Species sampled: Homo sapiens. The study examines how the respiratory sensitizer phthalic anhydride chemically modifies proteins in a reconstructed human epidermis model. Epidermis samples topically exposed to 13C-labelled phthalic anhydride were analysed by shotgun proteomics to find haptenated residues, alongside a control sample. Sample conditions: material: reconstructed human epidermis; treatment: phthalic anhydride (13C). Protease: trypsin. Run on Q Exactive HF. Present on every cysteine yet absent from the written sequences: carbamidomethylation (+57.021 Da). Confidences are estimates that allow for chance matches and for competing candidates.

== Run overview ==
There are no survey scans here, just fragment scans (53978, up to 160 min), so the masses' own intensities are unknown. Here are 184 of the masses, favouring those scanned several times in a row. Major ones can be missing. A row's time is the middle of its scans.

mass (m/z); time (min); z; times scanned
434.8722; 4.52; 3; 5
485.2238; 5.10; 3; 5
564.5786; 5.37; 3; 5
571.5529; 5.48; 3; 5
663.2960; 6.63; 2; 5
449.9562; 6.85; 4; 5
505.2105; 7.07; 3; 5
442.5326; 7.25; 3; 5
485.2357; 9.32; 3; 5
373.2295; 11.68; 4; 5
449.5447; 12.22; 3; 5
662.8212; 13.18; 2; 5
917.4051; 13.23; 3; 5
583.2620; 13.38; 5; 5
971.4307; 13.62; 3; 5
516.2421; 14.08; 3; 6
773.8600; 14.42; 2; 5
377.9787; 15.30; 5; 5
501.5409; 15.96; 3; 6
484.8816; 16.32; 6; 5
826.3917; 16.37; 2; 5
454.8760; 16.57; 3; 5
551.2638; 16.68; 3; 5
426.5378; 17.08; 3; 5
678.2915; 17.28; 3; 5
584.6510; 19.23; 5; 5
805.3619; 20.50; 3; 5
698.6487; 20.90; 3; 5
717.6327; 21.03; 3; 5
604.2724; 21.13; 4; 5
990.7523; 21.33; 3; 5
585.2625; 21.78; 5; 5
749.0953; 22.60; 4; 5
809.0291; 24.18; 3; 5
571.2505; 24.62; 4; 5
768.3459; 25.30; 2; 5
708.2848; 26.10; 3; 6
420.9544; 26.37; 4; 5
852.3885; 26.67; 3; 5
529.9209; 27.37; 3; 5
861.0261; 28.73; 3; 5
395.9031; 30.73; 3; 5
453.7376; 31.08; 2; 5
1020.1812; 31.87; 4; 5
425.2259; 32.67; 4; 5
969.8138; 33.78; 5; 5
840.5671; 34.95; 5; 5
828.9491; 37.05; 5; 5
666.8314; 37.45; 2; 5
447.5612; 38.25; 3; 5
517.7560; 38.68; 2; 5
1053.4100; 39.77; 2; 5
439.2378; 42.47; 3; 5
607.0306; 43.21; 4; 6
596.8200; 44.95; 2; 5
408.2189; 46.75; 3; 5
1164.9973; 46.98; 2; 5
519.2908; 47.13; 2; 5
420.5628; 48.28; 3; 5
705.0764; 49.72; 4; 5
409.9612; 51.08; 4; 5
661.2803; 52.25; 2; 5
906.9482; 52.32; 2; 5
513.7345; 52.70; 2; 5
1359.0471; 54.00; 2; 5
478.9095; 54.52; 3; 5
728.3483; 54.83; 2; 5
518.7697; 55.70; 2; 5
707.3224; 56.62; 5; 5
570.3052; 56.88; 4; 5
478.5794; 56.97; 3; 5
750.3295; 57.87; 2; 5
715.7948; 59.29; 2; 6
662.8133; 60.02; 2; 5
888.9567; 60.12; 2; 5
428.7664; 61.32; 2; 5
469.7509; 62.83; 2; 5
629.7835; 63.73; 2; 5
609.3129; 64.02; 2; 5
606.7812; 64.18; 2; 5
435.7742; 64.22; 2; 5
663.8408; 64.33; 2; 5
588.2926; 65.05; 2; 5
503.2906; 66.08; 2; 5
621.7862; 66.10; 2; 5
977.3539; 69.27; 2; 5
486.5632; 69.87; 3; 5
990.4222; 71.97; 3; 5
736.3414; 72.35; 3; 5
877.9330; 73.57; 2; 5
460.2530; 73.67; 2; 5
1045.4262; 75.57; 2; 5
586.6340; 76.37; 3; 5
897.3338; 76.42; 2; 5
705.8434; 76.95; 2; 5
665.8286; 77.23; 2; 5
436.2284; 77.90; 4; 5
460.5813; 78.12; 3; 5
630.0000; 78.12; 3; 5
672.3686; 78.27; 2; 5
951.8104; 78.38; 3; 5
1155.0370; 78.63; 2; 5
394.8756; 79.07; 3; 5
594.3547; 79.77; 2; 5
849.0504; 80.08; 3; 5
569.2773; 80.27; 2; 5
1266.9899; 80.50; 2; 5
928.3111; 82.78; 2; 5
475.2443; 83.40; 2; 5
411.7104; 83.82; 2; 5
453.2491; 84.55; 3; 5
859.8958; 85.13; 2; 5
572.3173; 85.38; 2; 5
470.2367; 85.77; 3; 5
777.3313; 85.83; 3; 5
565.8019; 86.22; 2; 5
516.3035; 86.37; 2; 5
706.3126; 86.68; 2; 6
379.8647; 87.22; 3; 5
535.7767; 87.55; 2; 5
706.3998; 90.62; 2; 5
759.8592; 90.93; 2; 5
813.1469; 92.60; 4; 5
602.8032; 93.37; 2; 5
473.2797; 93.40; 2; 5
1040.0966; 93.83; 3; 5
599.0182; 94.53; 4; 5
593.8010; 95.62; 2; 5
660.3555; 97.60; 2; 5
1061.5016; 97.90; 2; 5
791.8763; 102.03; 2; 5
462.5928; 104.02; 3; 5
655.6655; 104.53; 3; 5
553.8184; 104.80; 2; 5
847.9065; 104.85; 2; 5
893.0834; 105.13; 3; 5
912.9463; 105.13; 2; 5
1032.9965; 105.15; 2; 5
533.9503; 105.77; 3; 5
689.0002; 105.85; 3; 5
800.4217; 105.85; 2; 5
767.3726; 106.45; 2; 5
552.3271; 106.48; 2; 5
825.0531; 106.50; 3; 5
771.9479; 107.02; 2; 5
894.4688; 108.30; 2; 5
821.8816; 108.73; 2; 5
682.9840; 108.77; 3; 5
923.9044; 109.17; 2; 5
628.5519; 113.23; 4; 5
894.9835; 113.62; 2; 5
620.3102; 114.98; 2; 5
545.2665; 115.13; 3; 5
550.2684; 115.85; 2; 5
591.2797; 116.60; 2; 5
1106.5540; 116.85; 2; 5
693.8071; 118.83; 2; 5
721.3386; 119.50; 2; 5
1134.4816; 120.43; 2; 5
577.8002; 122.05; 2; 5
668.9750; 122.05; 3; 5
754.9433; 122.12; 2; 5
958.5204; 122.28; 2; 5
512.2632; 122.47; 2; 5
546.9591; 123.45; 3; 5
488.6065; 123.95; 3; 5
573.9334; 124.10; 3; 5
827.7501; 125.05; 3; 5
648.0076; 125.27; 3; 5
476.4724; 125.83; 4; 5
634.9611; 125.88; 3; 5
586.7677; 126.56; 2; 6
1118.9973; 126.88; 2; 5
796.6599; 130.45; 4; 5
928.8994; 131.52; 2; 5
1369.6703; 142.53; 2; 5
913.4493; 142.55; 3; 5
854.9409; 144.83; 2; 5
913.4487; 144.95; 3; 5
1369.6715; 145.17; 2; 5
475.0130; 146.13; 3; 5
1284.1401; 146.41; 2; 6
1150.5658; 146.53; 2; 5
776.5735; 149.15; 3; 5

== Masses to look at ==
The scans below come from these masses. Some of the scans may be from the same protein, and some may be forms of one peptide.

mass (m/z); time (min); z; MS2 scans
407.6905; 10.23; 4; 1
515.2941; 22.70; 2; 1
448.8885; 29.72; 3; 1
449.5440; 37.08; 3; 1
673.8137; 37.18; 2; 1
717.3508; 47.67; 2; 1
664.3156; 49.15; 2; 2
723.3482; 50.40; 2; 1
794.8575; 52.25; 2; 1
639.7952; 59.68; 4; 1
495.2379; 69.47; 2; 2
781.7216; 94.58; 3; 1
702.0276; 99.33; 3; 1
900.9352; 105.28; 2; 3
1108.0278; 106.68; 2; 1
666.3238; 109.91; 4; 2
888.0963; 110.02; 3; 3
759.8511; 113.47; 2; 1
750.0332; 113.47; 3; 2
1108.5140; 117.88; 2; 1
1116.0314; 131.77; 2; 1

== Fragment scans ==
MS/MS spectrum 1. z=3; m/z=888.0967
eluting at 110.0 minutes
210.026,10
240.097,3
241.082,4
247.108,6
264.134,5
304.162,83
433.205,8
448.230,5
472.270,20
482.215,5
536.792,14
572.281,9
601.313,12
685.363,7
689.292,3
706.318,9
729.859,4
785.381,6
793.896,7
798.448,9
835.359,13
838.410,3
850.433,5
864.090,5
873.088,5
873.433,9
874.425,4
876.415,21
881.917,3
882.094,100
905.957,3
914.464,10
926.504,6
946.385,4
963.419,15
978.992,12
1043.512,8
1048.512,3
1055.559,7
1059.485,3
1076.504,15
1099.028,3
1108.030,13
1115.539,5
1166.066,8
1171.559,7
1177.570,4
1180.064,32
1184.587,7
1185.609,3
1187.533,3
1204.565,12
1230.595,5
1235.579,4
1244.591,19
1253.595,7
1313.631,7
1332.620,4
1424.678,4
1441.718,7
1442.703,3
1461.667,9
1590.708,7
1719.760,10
Top hit: QYREEEQLQQEEEQLLREER
Probability correct: 99%
From: Trichohyalin (TCHH, Q07283)
Interpreted peaks: 882.094 (prec-H2O(3+)), 304.162 (y2), 1180.064 (b18(2+)), 472.270 (y7(2+)), 1244.591 (b19(2+)), 963.419 (b7), 1076.504 (b8), 536.792 (y8(2+)), 1108.030 (y17(2+)), 835.359 (b6), 1204.565 (b9), 601.313 (y9(2+)), 978.992 (y15(2+)), 914.464 (y14(2+)), 1719.760 (b13), 798.448 (y6-NH3), 572.281 (y4-NH3), 1461.667 (b11), 706.318 (b5), 433.205 (y3), 1043.512 (y16(2+)), 1590.708 (b12), 1055.559 (y8-NH3), 1313.631 (y10-NH3), 1171.559 (b18-NH3(2+)), 793.896 (y12(2+)), 1184.587 (y9-NH3), 685.363 (y5-NH3), 926.504 (y7-NH3), 785.381 (y12-NH3(2+)), 482.215 (b7(2+)), 448.230 (b3), 850.433 (y13(2+)), 1115.539 (b17(2+)), 264.134 (a2), 729.859 (y11(2+)), 1235.579 (b19-H2O(2+)), 946.385 (b7-NH3), 1332.620 (b10), 1177.570 (y18-NH3(2+)), 1048.512 (a8), 1187.533 (b9-NH3), 1099.028 (y17-H2O(2+)), 689.292 (b5-NH3), 1059.485 (b8-NH3), 905.957 (y14-NH3(2+))

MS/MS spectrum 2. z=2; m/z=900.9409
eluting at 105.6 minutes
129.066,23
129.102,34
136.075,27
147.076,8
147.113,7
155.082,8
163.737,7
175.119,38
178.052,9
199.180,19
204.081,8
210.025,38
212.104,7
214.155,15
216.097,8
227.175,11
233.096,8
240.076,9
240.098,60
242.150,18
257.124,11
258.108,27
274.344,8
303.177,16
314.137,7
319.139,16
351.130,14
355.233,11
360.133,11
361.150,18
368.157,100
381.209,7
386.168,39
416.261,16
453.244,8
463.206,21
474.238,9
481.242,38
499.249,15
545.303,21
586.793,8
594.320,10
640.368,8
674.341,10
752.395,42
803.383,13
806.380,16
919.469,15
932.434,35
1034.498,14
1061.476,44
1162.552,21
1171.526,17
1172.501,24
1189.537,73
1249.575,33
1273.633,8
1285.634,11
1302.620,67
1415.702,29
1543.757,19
Top hit: EQQLLQEEEEELQR
Probability correct: 90%
From: Trichohyalin (TCHH, Q07283)
Interpreted peaks: 368.157 (b3-H2O), 1189.537 (y9), 1302.620 (y10), 240.098 (b2-H2O), 1061.476 (y8), 386.168 (b3), 175.119 (y1), 481.242 (b4-H2O), 932.434 (y7), 1415.702 (y11), 258.108 (b2), 1172.501 (y9-NH3), 545.303 (y4), 199.180 (internal-LL-CO), 1543.757 (y12), 242.150 (internal-QL), 1171.526 (y9-H2O), 303.177 (y2), 416.261 (y3), 499.249 (b4), 214.155 (internal-QL-CO), 803.383 (y6), 227.175 (internal-LL), 355.233 (internal-QLL), 257.124 (internal-QQ), 594.320 (b5-H2O), 674.341 (y5)
Probably co-isolated: MTNGFSGADLTEICQR, charge 2, m/z 900.41; its peaks: 233.096 (b2), 463.206 (y3), 806.380 (y6), 919.469 (y7), 1034.498 (y8), 1162.552 (y10), 1249.575 (y11)

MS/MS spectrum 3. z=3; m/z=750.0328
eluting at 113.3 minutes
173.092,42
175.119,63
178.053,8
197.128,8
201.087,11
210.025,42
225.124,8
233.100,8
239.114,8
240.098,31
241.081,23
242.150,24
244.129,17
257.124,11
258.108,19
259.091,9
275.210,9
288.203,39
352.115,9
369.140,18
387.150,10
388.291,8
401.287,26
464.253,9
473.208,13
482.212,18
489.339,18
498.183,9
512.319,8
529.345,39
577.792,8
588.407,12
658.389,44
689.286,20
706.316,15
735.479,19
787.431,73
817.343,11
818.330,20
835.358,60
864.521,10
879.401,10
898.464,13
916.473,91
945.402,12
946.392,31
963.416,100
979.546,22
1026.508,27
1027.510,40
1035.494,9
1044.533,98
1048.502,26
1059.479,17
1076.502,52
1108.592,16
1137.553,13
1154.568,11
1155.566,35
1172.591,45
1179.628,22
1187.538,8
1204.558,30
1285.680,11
Against scan 1, the neutral mass is about 414.19 Da lighter. Shared peaks include scan 1's b5, b6, b7, b7(2+), b8 and b9.
Top hit: QYREEEQLQQEEEQLLR
Probability correct: 99%
From: Trichohyalin (TCHH, Q07283)
Interpreted peaks: 963.416 (b7), 1044.533 (y8), 916.473 (y7), 787.431 (y6), 175.119 (y1), 835.358 (b6), 1076.502 (b8), 1172.591 (y9), 658.389 (y5), 1027.510 (y8-NH3), 529.345 (y4), 288.203 (y2), 1155.566 (y9-NH3), 240.098 (internal-EQ-H2O), 946.392 (b7-NH3), 1204.558 (b9), 401.287 (y3), 1048.502 (a8), 242.150 (internal-QL), 241.081 (internal-EE-H2O), 689.286 (b5-NH3), 818.330 (b6-NH3), 258.108 (internal-EQ), 482.212 (b7(2+)), 369.140 (internal-EEQ-H2O), 1059.479 (b8-NH3), 706.316 (b5), 898.464 (y7-H2O), 473.208 (b7-H2O(2+)), 945.402 (b7-H2O), 257.124 (internal-QQ), 817.343 (b6-H2O), 1285.680 (y10), 387.150 (internal-EEQ), 259.091 (internal-EE), 1187.538 (b9-NH3), 577.792 (y9-H2O(2+)), 512.319 (y4-NH3)

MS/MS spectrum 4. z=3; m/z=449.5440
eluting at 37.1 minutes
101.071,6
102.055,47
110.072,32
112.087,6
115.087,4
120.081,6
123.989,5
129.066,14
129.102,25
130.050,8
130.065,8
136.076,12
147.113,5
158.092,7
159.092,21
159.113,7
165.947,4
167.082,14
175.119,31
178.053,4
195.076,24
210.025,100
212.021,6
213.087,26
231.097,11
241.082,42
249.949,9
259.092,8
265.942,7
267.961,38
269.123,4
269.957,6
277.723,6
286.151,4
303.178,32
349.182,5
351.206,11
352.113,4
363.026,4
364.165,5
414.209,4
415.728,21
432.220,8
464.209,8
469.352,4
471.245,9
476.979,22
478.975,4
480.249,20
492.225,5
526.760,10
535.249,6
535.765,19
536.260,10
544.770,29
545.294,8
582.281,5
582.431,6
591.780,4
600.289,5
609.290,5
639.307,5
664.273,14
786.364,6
Top hit: EEEEERLEQR
Probability correct: 99%
From: Trichohyalin (TCHH, Q07283)
Interpreted peaks: 102.055 (a1), 241.082 (b2-H2O), 303.178 (y2), 175.119 (y1), 544.770 (y8(2+)), 415.728 (y6(2+)), 480.249 (y7(2+)), 535.765 (y8-H2O(2+)), 231.097 (a2), 351.206 (y5(2+)), 536.260 (y8-NH3(2+)), 471.245 (y7-H2O(2+)), 259.092 (b2), 432.220 (y3), 158.092 (y1-NH3), 112.087 (imm R-NH3), 101.071 (imm Q), 609.290 (y9(2+)), 600.289 (y9-H2O(2+)), 286.151 (y2-NH3), 414.209 (y3-H2O)

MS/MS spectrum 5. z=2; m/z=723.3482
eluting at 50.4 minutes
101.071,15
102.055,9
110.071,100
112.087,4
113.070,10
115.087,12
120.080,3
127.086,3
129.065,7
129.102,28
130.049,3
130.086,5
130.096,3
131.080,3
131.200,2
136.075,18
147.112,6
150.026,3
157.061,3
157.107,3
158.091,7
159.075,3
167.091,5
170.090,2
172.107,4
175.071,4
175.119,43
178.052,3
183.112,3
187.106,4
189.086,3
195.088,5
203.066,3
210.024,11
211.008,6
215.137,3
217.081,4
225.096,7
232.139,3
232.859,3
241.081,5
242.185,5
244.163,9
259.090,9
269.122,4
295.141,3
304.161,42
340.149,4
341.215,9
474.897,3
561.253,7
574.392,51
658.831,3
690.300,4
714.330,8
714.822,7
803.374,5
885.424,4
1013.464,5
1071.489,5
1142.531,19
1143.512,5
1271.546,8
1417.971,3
Top hit: EEVERLEQEER
Probability correct: 99%
From: Trichohyalin (TCHH, Q07283)
Interpreted peaks: 175.119 (y1), 304.161 (y2), 1142.531 (b9), 101.071 (imm Q), 259.090 (b2), 102.055 (a1), 714.330 (prec-H2O(2+)), 1271.546 (b10), 158.091 (y1-NH3), 561.253 (y4), 714.822 (prec-NH3(2+)), 1071.489 (y8-NH3), 241.081 (b2-H2O), 803.374 (y6), 1013.464 (b8), 885.424 (b7), 690.300 (y5), 112.087 (imm R-NH3), 340.149 (b3-H2O), 157.107 (y1-H2O), 658.831 (y10(2+))

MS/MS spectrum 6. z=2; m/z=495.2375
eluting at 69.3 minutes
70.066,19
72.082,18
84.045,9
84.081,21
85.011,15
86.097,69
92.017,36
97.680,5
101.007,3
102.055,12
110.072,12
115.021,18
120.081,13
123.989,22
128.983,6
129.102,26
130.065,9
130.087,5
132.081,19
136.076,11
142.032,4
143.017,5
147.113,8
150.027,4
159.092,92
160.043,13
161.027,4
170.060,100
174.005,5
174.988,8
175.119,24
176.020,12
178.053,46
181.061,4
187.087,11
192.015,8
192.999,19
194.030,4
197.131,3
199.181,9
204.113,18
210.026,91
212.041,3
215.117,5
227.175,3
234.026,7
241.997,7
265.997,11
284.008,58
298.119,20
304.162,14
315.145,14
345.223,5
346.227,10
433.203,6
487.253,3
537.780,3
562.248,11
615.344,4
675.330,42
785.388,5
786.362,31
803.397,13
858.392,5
Top hit: WQLEEER
Probability correct: 99%
From: Trichohyalin (TCHH, Q07283)
Interpreted peaks: 159.092 (imm W), 86.097 (imm L/I), 675.330 (y5), 786.362 (y6-NH3), 175.119 (y1), 298.119 (b2-NH3), 304.162 (y2), 315.145 (b2), 803.397 (y6), 102.055 (imm E), 562.248 (y4), 84.045 (imm E-H2O), 433.203 (y3)

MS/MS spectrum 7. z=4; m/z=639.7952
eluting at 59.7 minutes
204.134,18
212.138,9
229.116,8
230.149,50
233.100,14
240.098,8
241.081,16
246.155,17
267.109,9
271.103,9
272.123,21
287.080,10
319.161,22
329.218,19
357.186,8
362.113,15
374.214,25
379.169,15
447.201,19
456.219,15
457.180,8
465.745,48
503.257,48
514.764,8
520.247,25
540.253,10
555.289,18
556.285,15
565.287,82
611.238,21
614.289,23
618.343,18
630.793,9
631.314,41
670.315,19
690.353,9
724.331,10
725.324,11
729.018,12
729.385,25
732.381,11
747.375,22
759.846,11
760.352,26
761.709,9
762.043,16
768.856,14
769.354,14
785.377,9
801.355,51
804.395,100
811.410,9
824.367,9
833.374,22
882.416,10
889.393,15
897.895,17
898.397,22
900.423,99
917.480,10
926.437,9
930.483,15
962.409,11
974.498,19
Top hit: EHEEERREQELAEEEQEQAR isolated at M+2
Probability correct: 90%
From: Trichohyalin (TCHH, Q07283)
Interpreted peaks: 503.257 (y4), 631.314 (y5), 760.352 (y6), 374.214 (y3), 614.289 (y5-NH3), 898.397 (b14(2+) iso1), 833.374 (b13(2+)), 897.895 (b14(2+)), 246.155 (y2), 889.393 (y7), 769.354 (b12(2+) iso1), 768.856 (b12(2+)), 759.846 (b12-H2O(2+)), 962.409 (b15(2+)), 724.331 (b11-H2O(2+)), 824.367 (b13-H2O(2+)), 267.109 (b2), 357.186 (y3-NH3)

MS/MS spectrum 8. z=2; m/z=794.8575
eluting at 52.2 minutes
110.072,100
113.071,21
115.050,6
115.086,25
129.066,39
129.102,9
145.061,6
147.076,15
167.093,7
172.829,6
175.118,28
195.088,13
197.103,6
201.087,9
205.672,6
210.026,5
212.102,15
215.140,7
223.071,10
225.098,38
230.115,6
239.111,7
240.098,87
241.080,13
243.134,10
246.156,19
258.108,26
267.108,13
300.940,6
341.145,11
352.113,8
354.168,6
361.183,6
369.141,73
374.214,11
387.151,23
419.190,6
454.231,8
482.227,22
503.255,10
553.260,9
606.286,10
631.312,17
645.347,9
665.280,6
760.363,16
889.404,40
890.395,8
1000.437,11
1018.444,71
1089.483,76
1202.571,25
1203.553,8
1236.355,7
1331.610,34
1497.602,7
Top hit: EQELAEEEQEQAR
Probability correct: 99%
From: Trichohyalin (TCHH, Q07283)
Interpreted peaks: 240.098 (b2-H2O), 1089.483 (y9), 369.141 (b3-H2O), 1018.444 (y8), 889.404 (y7), 1331.610 (y11), 175.118 (y1), 258.108 (b2), 1202.571 (y10), 387.151 (b3), 482.227 (b4-H2O), 246.156 (y2), 631.312 (y5), 760.363 (y6), 241.080 (b2-NH3), 374.214 (y3), 1000.437 (y8-H2O), 503.255 (y4), 243.134 (internal-EL), 201.087 (internal-AE), 553.260 (b5-H2O), 215.140 (internal-EL-CO), 230.115 (a2)

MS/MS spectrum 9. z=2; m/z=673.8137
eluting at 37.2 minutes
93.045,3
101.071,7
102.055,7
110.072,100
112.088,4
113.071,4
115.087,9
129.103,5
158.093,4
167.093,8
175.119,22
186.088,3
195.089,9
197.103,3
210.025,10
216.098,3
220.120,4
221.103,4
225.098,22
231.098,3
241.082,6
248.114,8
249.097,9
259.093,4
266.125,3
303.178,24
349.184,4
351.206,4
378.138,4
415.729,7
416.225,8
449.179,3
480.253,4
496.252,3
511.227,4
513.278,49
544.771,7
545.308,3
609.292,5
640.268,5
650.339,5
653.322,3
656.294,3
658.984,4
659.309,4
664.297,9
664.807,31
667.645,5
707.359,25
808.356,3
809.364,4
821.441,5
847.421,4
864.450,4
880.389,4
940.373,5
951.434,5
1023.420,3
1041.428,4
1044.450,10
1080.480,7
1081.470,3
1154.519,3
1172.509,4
Same neutral mass as scan 4, at another charge and at about the same time. Shared peaks include scan 4's b2, y1, y2, y5(2+), y6(2+), y7(2+), y8(2+) and y9(2+).
Top hit: EEEEERLEQR
Probability correct: 99%
From: Trichohyalin (TCHH, Q07283)
Interpreted peaks: 664.807 (prec-H2O(2+)), 303.178 (y2), 175.119 (y1), 1044.450 (b8), 102.055 (a1), 101.071 (imm Q), 544.771 (y8(2+)), 415.729 (y6(2+)), 241.082 (b2-H2O), 609.292 (y9(2+)), 1172.509 (b9), 480.253 (y7(2+)), 112.088 (imm R-NH3), 259.093 (b2), 351.206 (y5(2+)), 158.093 (y1-NH3), 231.098 (a2), 545.308 (y4)

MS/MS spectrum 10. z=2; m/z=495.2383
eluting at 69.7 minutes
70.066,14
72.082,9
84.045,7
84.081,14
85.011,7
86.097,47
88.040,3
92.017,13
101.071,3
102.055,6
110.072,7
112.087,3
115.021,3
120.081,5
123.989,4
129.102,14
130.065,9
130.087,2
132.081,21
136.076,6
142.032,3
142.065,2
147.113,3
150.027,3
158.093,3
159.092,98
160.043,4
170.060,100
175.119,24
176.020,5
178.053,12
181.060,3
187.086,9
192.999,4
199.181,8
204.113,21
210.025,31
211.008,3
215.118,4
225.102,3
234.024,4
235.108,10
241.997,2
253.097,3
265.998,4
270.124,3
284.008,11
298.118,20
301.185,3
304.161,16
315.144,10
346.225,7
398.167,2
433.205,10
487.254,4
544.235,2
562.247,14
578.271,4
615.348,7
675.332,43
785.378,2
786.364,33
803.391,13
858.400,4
Same precursor as scan 6 and at about the same time. Recurring here: scan 6's b2, y1, y2, y3, y4, y5 and y6.
Top hit: WQLEEER
Probability correct: 99%
From: Trichohyalin (TCHH, Q07283)
Interpreted peaks: 159.092 (imm W), 86.097 (imm L/I), 675.332 (y5), 786.364 (y6-NH3), 175.119 (y1), 298.118 (b2-NH3), 304.161 (y2), 562.247 (y4), 803.391 (y6), 315.144 (b2), 433.205 (y3), 84.045 (imm E-H2O), 102.055 (imm E), 158.093 (y1-NH3), 112.087 (imm R-NH3), 101.071 (imm Q), 544.235 (y4-H2O), 785.378 (y6-H2O)

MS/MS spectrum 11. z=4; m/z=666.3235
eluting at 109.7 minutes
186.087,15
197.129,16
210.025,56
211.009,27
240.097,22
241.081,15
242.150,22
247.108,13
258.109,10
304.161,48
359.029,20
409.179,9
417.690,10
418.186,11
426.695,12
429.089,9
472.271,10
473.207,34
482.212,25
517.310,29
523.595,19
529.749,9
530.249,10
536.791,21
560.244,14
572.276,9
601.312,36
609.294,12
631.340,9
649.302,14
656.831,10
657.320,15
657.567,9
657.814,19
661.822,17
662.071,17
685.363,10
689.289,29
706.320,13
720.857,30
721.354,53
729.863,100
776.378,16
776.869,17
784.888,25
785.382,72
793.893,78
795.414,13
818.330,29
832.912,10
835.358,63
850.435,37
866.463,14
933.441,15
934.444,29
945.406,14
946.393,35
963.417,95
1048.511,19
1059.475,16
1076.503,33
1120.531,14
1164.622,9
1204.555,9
Same neutral mass as scan 1, in a different charge state and at about the same time. Recurring here: that scan's b9, y2, y7(2+), y8(2+), y9(2+), y11(2+), y12(2+) and y13(2+).
Top hit: QYREEEQLQQEEEQLLREER
Probability correct: 90%
From: Trichohyalin (TCHH, Q07283)
Interpreted peaks: 729.863 (y11(2+)), 963.417 (b7), 793.893 (y12(2+)), 785.382 (y12-NH3(2+)), 835.358 (b6), 721.354 (y11-NH3(2+)), 304.161 (y2), 850.435 (y13(2+)), 601.312 (y9(2+)), 946.393 (b7-NH3), 473.207 (b7-H2O(2+)), 1076.503 (b8), 720.857 (y11-H2O(2+)), 689.289 (b5-NH3), 818.330 (b6-NH3), 482.212 (b7(2+)), 784.888 (y12-H2O(2+)), 240.097 (internal-EQ-H2O), 242.150 (internal-QL), 536.791 (y8(2+)), 1048.511 (a8), 657.814 (b10-H2O(2+)), 661.822 (prec-H2O(4+)), 662.071 (prec-NH3(4+)), 1059.475 (b8-NH3), 657.320 (y10-NH3(2+)), 560.244 (b4-NH3), 945.406 (b7-H2O), 706.320 (b5), 418.186 (b6(2+)), 656.831 (y10-H2O(2+)), 258.109 (internal-EQ), 530.249 (b8-H2O(2+) iso1), 472.271 (y7(2+)), 685.363 (y5-NH3), 572.276 (y4-NH3), 1204.555 (b9), 409.179 (b6-H2O(2+)), 529.749 (b8-H2O(2+))

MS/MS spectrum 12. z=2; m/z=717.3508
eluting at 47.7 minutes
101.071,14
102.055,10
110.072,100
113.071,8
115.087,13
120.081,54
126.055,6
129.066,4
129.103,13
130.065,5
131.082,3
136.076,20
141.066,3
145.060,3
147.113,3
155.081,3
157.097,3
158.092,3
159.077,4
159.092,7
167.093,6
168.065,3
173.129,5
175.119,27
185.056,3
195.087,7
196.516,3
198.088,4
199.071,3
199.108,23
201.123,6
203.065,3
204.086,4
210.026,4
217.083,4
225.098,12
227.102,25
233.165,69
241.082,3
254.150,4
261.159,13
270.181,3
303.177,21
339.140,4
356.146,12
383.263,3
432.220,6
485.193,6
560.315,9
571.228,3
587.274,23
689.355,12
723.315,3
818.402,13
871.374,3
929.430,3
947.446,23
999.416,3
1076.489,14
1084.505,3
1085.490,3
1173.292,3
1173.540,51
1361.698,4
Top hit: FLPEEEEKEQR
Probability correct: 99%
From: Trichohyalin (TCHH, Q07283)
Interpreted peaks: 233.165 (a2), 120.081 (imm F), 1173.540 (y9), 175.119 (y1), 227.102 (internal-PE), 947.446 (y7), 587.274 (y9(2+)), 199.108 (internal-PE-CO), 303.177 (y2), 101.071 (imm Q), 1076.489 (y8), 818.402 (y6), 261.159 (b2), 356.146 (internal-PEE), 689.355 (y5), 102.055 (imm E), 560.315 (y4), 432.220 (y3), 929.430 (y7-H2O), 158.092 (y1-NH3)

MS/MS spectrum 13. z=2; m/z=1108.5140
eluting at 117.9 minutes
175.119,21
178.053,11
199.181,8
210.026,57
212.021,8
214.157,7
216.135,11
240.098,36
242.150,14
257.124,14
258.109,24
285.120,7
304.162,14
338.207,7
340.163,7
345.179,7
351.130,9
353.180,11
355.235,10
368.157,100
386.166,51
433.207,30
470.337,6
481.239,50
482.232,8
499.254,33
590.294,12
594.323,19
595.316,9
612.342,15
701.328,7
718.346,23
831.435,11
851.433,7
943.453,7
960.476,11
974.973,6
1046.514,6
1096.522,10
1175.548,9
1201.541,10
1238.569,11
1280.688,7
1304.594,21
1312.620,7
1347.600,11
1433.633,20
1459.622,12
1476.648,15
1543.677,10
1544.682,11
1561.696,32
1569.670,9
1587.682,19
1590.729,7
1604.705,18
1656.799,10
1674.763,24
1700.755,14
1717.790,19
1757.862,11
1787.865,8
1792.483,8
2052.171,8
Compared with scan 2, the neutral mass is about 415.15 Da heavier. The peaks in common include scan 2's b2, b3, b4 and y1. Shifted by that mass: scan 2's y7 to 1347.600 (y10 here), y8 to 1476.648 (y11 here), y9 to 1604.705 (y12 here), y10 to 1717.790 (y13 here).
Top hit: EQQLLQEEEEELQR[+0.9840]EER
Probability correct: 90%
From: Trichohyalin (TCHH, Q07283)
Interpreted peaks: 368.157 (b3-H2O), 386.166 (b3), 481.239 (b4-H2O), 240.098 (b2-H2O), 499.254 (b4), 433.207 (y3), 258.109 (b2), 718.346 (y5), 175.119 (y1), 594.323 (b5-H2O), 1587.682 (y12-NH3), 1717.790 (y13), 1604.705 (y12), 612.342 (b5), 1476.648 (y11), 304.162 (y2), 1700.755 (y13-NH3), 242.150 (internal-QL), 257.124 (internal-QQ), 590.294 (y4), 1459.622 (y11-NH3), 1347.600 (y10), 1238.569 (b10-H2O), 831.435 (y6), 960.476 (y7), 1201.541 (y9-NH3), 355.235 (internal-QLL), 595.316 (b5-NH3), 482.232 (b4-NH3), 851.433 (b7-H2O), 943.453 (y7-NH3), 214.157 (internal-QL-CO), 701.328 (y5-NH3)

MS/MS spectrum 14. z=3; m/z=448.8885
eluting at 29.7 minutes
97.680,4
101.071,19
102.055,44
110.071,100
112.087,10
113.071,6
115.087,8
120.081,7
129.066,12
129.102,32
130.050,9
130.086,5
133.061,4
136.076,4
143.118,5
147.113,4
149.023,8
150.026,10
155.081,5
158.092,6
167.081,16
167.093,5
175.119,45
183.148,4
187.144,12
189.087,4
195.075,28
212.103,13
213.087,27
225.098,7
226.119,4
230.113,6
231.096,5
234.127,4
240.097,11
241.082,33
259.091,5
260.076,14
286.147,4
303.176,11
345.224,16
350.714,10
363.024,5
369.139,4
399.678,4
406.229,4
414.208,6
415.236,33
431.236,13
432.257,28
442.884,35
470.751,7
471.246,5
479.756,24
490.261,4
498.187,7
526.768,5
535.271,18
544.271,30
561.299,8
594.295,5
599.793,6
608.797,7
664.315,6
Top hit: QEEEERLQQR
Probability correct: 99%
From: Trichohyalin (TCHH, Q07283)
Interpreted peaks: 175.119 (y1), 102.055 (imm E), 442.884 (prec-H2O(3+)), 241.082 (b2-NH3), 415.236 (y6(2+)), 544.271 (y8(2+)), 479.756 (y7(2+)), 101.071 (a1), 535.271 (y8-H2O(2+)), 431.236 (y3), 303.176 (y2), 240.097 (b2-H2O), 112.087 (imm R-NH3), 350.714 (y5(2+)), 498.187 (b4-H2O), 608.797 (y9(2+)), 470.751 (y7-H2O(2+)), 599.793 (y9-H2O(2+)), 230.113 (a2), 414.208 (y3-NH3), 158.092 (y1-NH3), 259.091 (internal-EE), 231.096 (internal-EE-CO), 471.246 (y7-NH3(2+)), 369.139 (b3-H2O), 286.147 (y2-NH3), 406.229 (y6-H2O(2+))

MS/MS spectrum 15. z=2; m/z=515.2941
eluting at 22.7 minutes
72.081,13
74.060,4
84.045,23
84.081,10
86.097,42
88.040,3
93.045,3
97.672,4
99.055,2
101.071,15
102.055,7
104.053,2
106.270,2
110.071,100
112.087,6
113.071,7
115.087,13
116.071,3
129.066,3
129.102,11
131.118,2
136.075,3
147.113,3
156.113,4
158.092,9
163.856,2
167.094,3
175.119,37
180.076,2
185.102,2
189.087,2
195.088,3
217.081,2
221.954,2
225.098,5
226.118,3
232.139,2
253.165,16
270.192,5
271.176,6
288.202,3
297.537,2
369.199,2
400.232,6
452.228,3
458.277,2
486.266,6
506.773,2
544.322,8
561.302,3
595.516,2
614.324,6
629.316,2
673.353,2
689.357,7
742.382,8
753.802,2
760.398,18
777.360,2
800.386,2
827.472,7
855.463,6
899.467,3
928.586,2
Top hit: LRSEQQLR
Probability correct: 99%
From: Trichohyalin (TCHH, Q07283)
Interpreted peaks: 86.097 (imm L/I), 175.119 (y1), 84.045 (imm E-H2O), 760.398 (y6), 253.165 (b2-NH3), 101.071 (imm Q), 158.092 (y1-NH3), 742.382 (b6), 544.322 (y4), 102.055 (imm E), 827.472 (a7), 855.463 (b7), 486.266 (b4), 614.324 (b5), 112.087 (imm R-NH3), 271.176 (y2-NH3), 270.192 (b2), 899.467 (y7-NH3), 288.202 (y2), 673.353 (y5), 506.773 (prec-NH3(2+))

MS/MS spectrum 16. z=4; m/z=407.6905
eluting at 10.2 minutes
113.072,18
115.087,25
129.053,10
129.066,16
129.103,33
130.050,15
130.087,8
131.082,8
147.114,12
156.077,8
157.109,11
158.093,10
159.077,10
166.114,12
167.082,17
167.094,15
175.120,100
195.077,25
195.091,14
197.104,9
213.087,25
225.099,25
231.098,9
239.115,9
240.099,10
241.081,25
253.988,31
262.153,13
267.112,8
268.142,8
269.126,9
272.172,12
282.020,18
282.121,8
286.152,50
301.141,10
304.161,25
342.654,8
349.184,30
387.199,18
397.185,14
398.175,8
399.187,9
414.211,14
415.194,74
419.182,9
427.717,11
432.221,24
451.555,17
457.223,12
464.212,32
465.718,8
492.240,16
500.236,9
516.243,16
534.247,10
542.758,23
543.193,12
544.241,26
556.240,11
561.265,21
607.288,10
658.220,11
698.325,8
Top hit: REEETERHEQER
Probability correct: 99%
From: Trichohyalin (TCHH, Q07283)
Interpreted peaks: 175.120 (y1), 415.194 (b3), 286.152 (b2), 544.241 (b4), 213.087 (internal-ET-H2O), 304.161 (y2), 432.221 (y3), 542.758 (y8(2+)), 561.265 (y4), 387.199 (a3), 492.240 (y7(2+)), 516.243 (a4), 397.185 (b3-H2O), 414.211 (y3-H2O), 157.109 (y1-H2O), 427.717 (y6(2+)), 158.093 (y1-NH3), 534.247 (b8(2+)), 607.288 (y9(2+)), 239.115 (internal-HE-CO), 269.126 (b2-NH3), 231.098 (internal-ET), 465.718 (b7(2+)), 267.112 (internal-HE), 268.142 (b2-H2O), 398.175 (b3-NH3), 698.325 (y5)

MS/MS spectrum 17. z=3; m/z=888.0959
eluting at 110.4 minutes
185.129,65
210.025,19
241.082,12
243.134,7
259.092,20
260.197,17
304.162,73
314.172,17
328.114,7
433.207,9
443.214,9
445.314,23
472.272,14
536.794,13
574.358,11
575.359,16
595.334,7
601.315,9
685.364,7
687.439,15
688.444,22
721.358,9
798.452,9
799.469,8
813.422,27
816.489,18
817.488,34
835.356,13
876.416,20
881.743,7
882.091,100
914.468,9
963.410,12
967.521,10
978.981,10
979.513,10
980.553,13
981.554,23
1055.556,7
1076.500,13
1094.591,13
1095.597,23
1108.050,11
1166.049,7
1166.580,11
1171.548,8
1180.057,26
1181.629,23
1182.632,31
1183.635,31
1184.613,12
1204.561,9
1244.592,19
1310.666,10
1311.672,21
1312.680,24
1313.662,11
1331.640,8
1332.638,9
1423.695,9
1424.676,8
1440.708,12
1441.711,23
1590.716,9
The same neutral mass as scan 11, in a different charge state. The peaks in common include that scan's b6, b7, b8, b9, y2, y7(2+), y8(2+) and y9(2+).
Top hit: QYREEEQLQQEEEQLLREER
Probability correct: 99%
From: Trichohyalin (TCHH, Q07283)
Interpreted peaks: 882.091 (prec-H2O(3+)), 304.162 (y2), 1180.057 (b18(2+)), 1441.711 (y11-NH3), 1244.592 (b19(2+)), 472.272 (y7(2+)), 536.794 (y8(2+)), 835.356 (b6), 1076.500 (b8), 963.410 (b7), 1440.708 (y11-H2O), 1184.613 (y9-NH3), 978.981 (y15(2+)), 721.358 (y11-NH3(2+)), 1332.638 (b10), 1204.561 (b9), 914.468 (y14(2+)), 798.452 (y6-NH3), 601.315 (y9(2+)), 1590.716 (b12), 433.207 (y3), 1331.640 (prec(2+)), 1171.548 (b18-NH3(2+)), 1055.556 (y8-NH3), 685.364 (y5-NH3)

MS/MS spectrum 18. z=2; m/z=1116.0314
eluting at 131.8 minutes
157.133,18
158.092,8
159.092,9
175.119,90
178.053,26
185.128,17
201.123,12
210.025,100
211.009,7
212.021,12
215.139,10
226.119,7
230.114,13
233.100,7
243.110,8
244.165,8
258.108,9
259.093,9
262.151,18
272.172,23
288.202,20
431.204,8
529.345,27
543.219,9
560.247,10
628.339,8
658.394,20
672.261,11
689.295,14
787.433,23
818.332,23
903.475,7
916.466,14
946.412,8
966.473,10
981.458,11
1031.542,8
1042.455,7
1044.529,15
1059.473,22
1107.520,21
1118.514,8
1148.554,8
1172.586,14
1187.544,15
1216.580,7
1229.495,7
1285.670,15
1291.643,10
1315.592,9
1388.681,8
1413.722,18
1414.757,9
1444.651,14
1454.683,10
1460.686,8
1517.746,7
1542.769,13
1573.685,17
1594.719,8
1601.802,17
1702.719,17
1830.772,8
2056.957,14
Relative to scan 3, the neutral mass is about 17.03 Da lighter. Shared peaks include scan 3's y2, y4, y5, y6, y7, y8, y9 and y10. Moved by the same mass: that scan's b5 to 689.295, b6 to 818.332, b8 to 1059.473, b9 to 1187.544.
Top hit: [-17.0265]-QYREEEQLQQEEEQLLR
Probability correct: 99%
From: Trichohyalin (TCHH, Q07283)
Interpreted peaks: 175.119 (y1), 529.345 (y4), 787.433 (y6), 818.332 (b6), 1059.473 (b8), 1107.520 (prec-NH3(2+)), 658.394 (y5), 288.202 (y2), 1413.722 (y11), 1573.685 (b12), 1702.719 (b13), 1187.544 (b9), 1285.670 (y10), 1044.529 (y8), 1444.651 (b11), 2056.957 (b16), 689.295 (b5), 916.466 (y7), 1172.586 (y9), 1542.769 (y12), 230.114 (internal-EQ-CO), 672.261 (b5-NH3), 560.247 (b4), 1315.592 (b10), 259.093 (internal-EE), 258.108 (internal-EQ), 543.219 (b4-NH3), 158.092 (y1-NH3), 431.204 (b3), 1830.772 (b14), 1042.455 (b8-NH3)

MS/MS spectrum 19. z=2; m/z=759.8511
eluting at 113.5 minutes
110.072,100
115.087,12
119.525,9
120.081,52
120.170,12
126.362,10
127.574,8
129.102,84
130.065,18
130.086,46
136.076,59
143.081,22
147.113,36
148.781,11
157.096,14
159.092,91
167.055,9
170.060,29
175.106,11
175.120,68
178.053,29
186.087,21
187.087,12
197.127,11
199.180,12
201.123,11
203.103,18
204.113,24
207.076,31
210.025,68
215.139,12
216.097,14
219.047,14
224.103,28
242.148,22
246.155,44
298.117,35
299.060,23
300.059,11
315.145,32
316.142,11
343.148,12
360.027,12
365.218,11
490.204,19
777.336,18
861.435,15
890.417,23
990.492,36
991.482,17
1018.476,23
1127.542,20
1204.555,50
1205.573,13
Top hit: WQWQLESEADAR
Probability correct: 99%
From: Trichohyalin (TCHH, Q07283)
Interpreted peaks: 159.092 (imm W), 175.120 (y1), 1204.555 (y10), 246.155 (y2), 298.117 (b2-NH3), 315.145 (b2), 890.417 (y8), 1018.476 (y9), 777.336 (y7)

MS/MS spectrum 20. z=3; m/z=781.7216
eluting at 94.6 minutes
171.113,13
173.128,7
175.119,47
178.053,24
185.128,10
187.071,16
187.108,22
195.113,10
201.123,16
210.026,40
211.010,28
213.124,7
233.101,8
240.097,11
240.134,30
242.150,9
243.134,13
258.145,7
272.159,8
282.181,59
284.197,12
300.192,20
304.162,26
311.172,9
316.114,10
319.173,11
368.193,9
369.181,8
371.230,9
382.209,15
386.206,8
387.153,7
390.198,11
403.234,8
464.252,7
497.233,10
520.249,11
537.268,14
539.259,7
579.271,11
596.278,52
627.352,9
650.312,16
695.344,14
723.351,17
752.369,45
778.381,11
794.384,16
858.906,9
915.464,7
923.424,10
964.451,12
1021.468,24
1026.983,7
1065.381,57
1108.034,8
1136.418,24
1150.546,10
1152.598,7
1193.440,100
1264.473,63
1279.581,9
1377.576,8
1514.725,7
Top hit: KEQQLLQEEEEELQREER
Probability correct: 90%
From: Trichohyalin (TCHH, Q07283)
Interpreted peaks: 175.119 (y1), 240.134 (b2-H2O), 304.162 (y2), 497.233 (b4-NH3), 368.193 (b3-H2O), 627.352 (b5), 858.906 (y13(2+)), 386.206 (b3), 369.181 (b3-NH3), 1108.034 (y17(2+)), 915.464 (y14(2+)), 258.145 (b2)

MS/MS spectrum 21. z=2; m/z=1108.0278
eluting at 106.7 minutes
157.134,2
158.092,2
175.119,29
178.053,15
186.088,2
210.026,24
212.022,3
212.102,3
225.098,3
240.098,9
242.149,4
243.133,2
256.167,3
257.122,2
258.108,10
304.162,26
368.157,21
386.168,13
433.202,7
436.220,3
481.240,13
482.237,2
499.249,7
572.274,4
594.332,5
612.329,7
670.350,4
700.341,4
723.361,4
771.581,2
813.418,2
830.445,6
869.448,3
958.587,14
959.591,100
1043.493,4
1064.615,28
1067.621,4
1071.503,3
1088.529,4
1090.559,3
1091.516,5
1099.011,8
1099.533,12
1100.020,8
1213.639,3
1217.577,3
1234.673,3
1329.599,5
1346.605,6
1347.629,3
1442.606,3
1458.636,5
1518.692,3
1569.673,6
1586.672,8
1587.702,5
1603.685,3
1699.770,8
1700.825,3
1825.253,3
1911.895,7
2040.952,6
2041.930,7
Compared with scan 13, this peptide measures about 0.97 Da lighter. The peaks in common include scan 13's b2, b3, b4, b5, y1, y2 and y3. Moved by the same mass: scan 13's y6 to 830.445, y10 to 1346.605.
Top hit: EQQLLQEEEEELQREER
Probability correct: 99%
From: Trichohyalin (TCHH, Q07283)
Interpreted peaks: 175.119 (y1), 304.162 (y2), 368.157 (b3-H2O), 386.168 (b3), 481.240 (b4-H2O), 1099.533 (prec-NH3(2+)), 258.108 (b2), 240.098 (b2-H2O), 1699.770 (y13-NH3), 1099.011 (prec-H2O(2+)), 1586.672 (y12-NH3), 612.329 (b5), 499.249 (b4), 1911.895 (b15), 433.202 (y3), 830.445 (y6), 2040.952 (b16), 1346.605 (y10), 594.332 (b5-H2O), 1329.599 (y10-NH3), 1458.636 (y11-NH3), 700.341 (y5-NH3), 1043.493 (y16(2+)), 242.149 (internal-QL), 723.361 (b6-NH3), 572.274 (y4-NH3), 1088.529 (y8), 1071.503 (y8-NH3), 869.448 (b7), 1217.577 (y9), 158.092 (y1-NH3), 257.122 (internal-QQ), 243.133 (internal-EL), 813.418 (y6-NH3)

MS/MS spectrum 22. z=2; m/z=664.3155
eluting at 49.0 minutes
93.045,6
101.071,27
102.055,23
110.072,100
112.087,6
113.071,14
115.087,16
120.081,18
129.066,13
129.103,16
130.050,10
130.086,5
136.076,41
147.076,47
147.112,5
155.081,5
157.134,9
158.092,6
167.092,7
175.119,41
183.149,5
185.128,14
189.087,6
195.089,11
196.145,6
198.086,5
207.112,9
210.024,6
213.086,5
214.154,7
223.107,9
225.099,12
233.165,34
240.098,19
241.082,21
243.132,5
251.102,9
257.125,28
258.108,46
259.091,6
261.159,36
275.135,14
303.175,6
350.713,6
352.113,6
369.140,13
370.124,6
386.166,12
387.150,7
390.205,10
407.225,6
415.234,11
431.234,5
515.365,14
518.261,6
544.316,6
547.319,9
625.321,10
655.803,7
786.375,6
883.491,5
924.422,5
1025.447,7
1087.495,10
Compared with scan 14, the neutral mass is about 17.03 Da lighter. The peaks in common include scan 14's y1, y2, y3, y5(2+) and y6(2+).
Top hit: [-17.0265]-QEEEERLQQR
Probability correct: 90%
From: Trichohyalin (TCHH, Q07283)
Interpreted peaks: 175.119 (y1), 101.071 (imm Q), 102.055 (imm E), 241.082 (b2), 415.234 (y6(2+)), 655.803 (prec-NH3(2+)), 1025.447 (b8), 158.092 (y1-NH3), 370.124 (b3), 544.316 (y4), 352.113 (b3-H2O), 350.713 (y5(2+)), 303.175 (y2), 112.087 (imm R-NH3), 213.086 (a2), 431.234 (y3)

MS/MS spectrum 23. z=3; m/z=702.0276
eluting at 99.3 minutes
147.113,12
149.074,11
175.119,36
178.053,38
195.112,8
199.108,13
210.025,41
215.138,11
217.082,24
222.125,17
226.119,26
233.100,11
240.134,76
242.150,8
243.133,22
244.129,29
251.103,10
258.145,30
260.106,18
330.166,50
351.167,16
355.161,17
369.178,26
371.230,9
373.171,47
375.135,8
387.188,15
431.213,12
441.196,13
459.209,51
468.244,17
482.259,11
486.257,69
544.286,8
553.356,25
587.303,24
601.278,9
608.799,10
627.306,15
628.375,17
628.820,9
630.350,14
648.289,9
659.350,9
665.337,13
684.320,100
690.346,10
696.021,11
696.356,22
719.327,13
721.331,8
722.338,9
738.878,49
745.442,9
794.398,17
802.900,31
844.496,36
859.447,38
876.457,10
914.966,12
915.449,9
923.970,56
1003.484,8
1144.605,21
Top hit: EKELQFLEEEEQLQRR
Probability correct: 99%
From: Trichohyalin (TCHH, Q07283)
Interpreted peaks: 240.134 (b2-H2O), 923.970 (y14(2+)), 738.878 (y11(2+)), 859.447 (y13(2+)), 175.119 (y1), 802.900 (y12(2+)), 258.145 (b2), 369.178 (b3-H2O), 696.356 (prec-NH3(3+)), 794.398 (y12-NH3(2+)), 387.188 (b3), 665.337 (y10(2+)), 914.966 (y14-H2O(2+)), 482.259 (b4-H2O), 696.021 (prec-H2O(3+)), 608.799 (y9(2+)), 371.230 (internal-KEL), 915.449 (y14-NH3(2+))

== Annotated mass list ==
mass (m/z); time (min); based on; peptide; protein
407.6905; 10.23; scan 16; REEETERHEQER; TCHH
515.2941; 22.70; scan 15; LRSEQQLR; TCHH
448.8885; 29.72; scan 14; QEEEERLQQR; TCHH
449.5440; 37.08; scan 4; EEEEERLEQR; TCHH
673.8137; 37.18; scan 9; EEEEERLEQR; TCHH
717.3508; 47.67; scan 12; FLPEEEEKEQR; TCHH
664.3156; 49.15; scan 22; [-17.0265]-QEEEERLQQR; TCHH
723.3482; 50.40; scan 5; EEVERLEQEER; TCHH
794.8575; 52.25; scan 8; EQELAEEEQEQAR; TCHH
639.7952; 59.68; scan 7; EHEEERREQELAEEEQEQAR isolated at M+2; TCHH
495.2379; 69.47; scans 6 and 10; WQLEEER; TCHH
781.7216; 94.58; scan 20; KEQQLLQEEEEELQREER; TCHH
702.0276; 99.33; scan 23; EKELQFLEEEEQLQRR; TCHH
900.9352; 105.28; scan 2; EQQLLQEEEEELQR; TCHH
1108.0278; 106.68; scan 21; EQQLLQEEEEELQREER; TCHH
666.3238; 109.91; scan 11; QYREEEQLQQEEEQLLREER; TCHH
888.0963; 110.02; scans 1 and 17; QYREEEQLQQEEEQLLREER; TCHH
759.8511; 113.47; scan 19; WQWQLESEADAR; TCHH
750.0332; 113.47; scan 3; QYREEEQLQQEEEQLLR; TCHH
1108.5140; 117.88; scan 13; EQQLLQEEEEELQR[+0.9840]EER; TCHH
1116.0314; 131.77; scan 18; [-17.0265]-QYREEEQLQQEEEQLLR; TCHH

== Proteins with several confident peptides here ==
- Scans 1, 2, 3, 4, 5, 6, 7, 8, 9, 10, 11, 12, 13, 14, 15, 16, 17, 18, 19, 20, 21, 22 and 23: 16 peptides of Trichohyalin (TCHH, Q07283). These scans cover residues 460-471, 522-539, 605-615, 662-671, 675-694, 704-715, 810-820, 828-843, 876-882, 901-918 and 929-948 of its 1943 residues.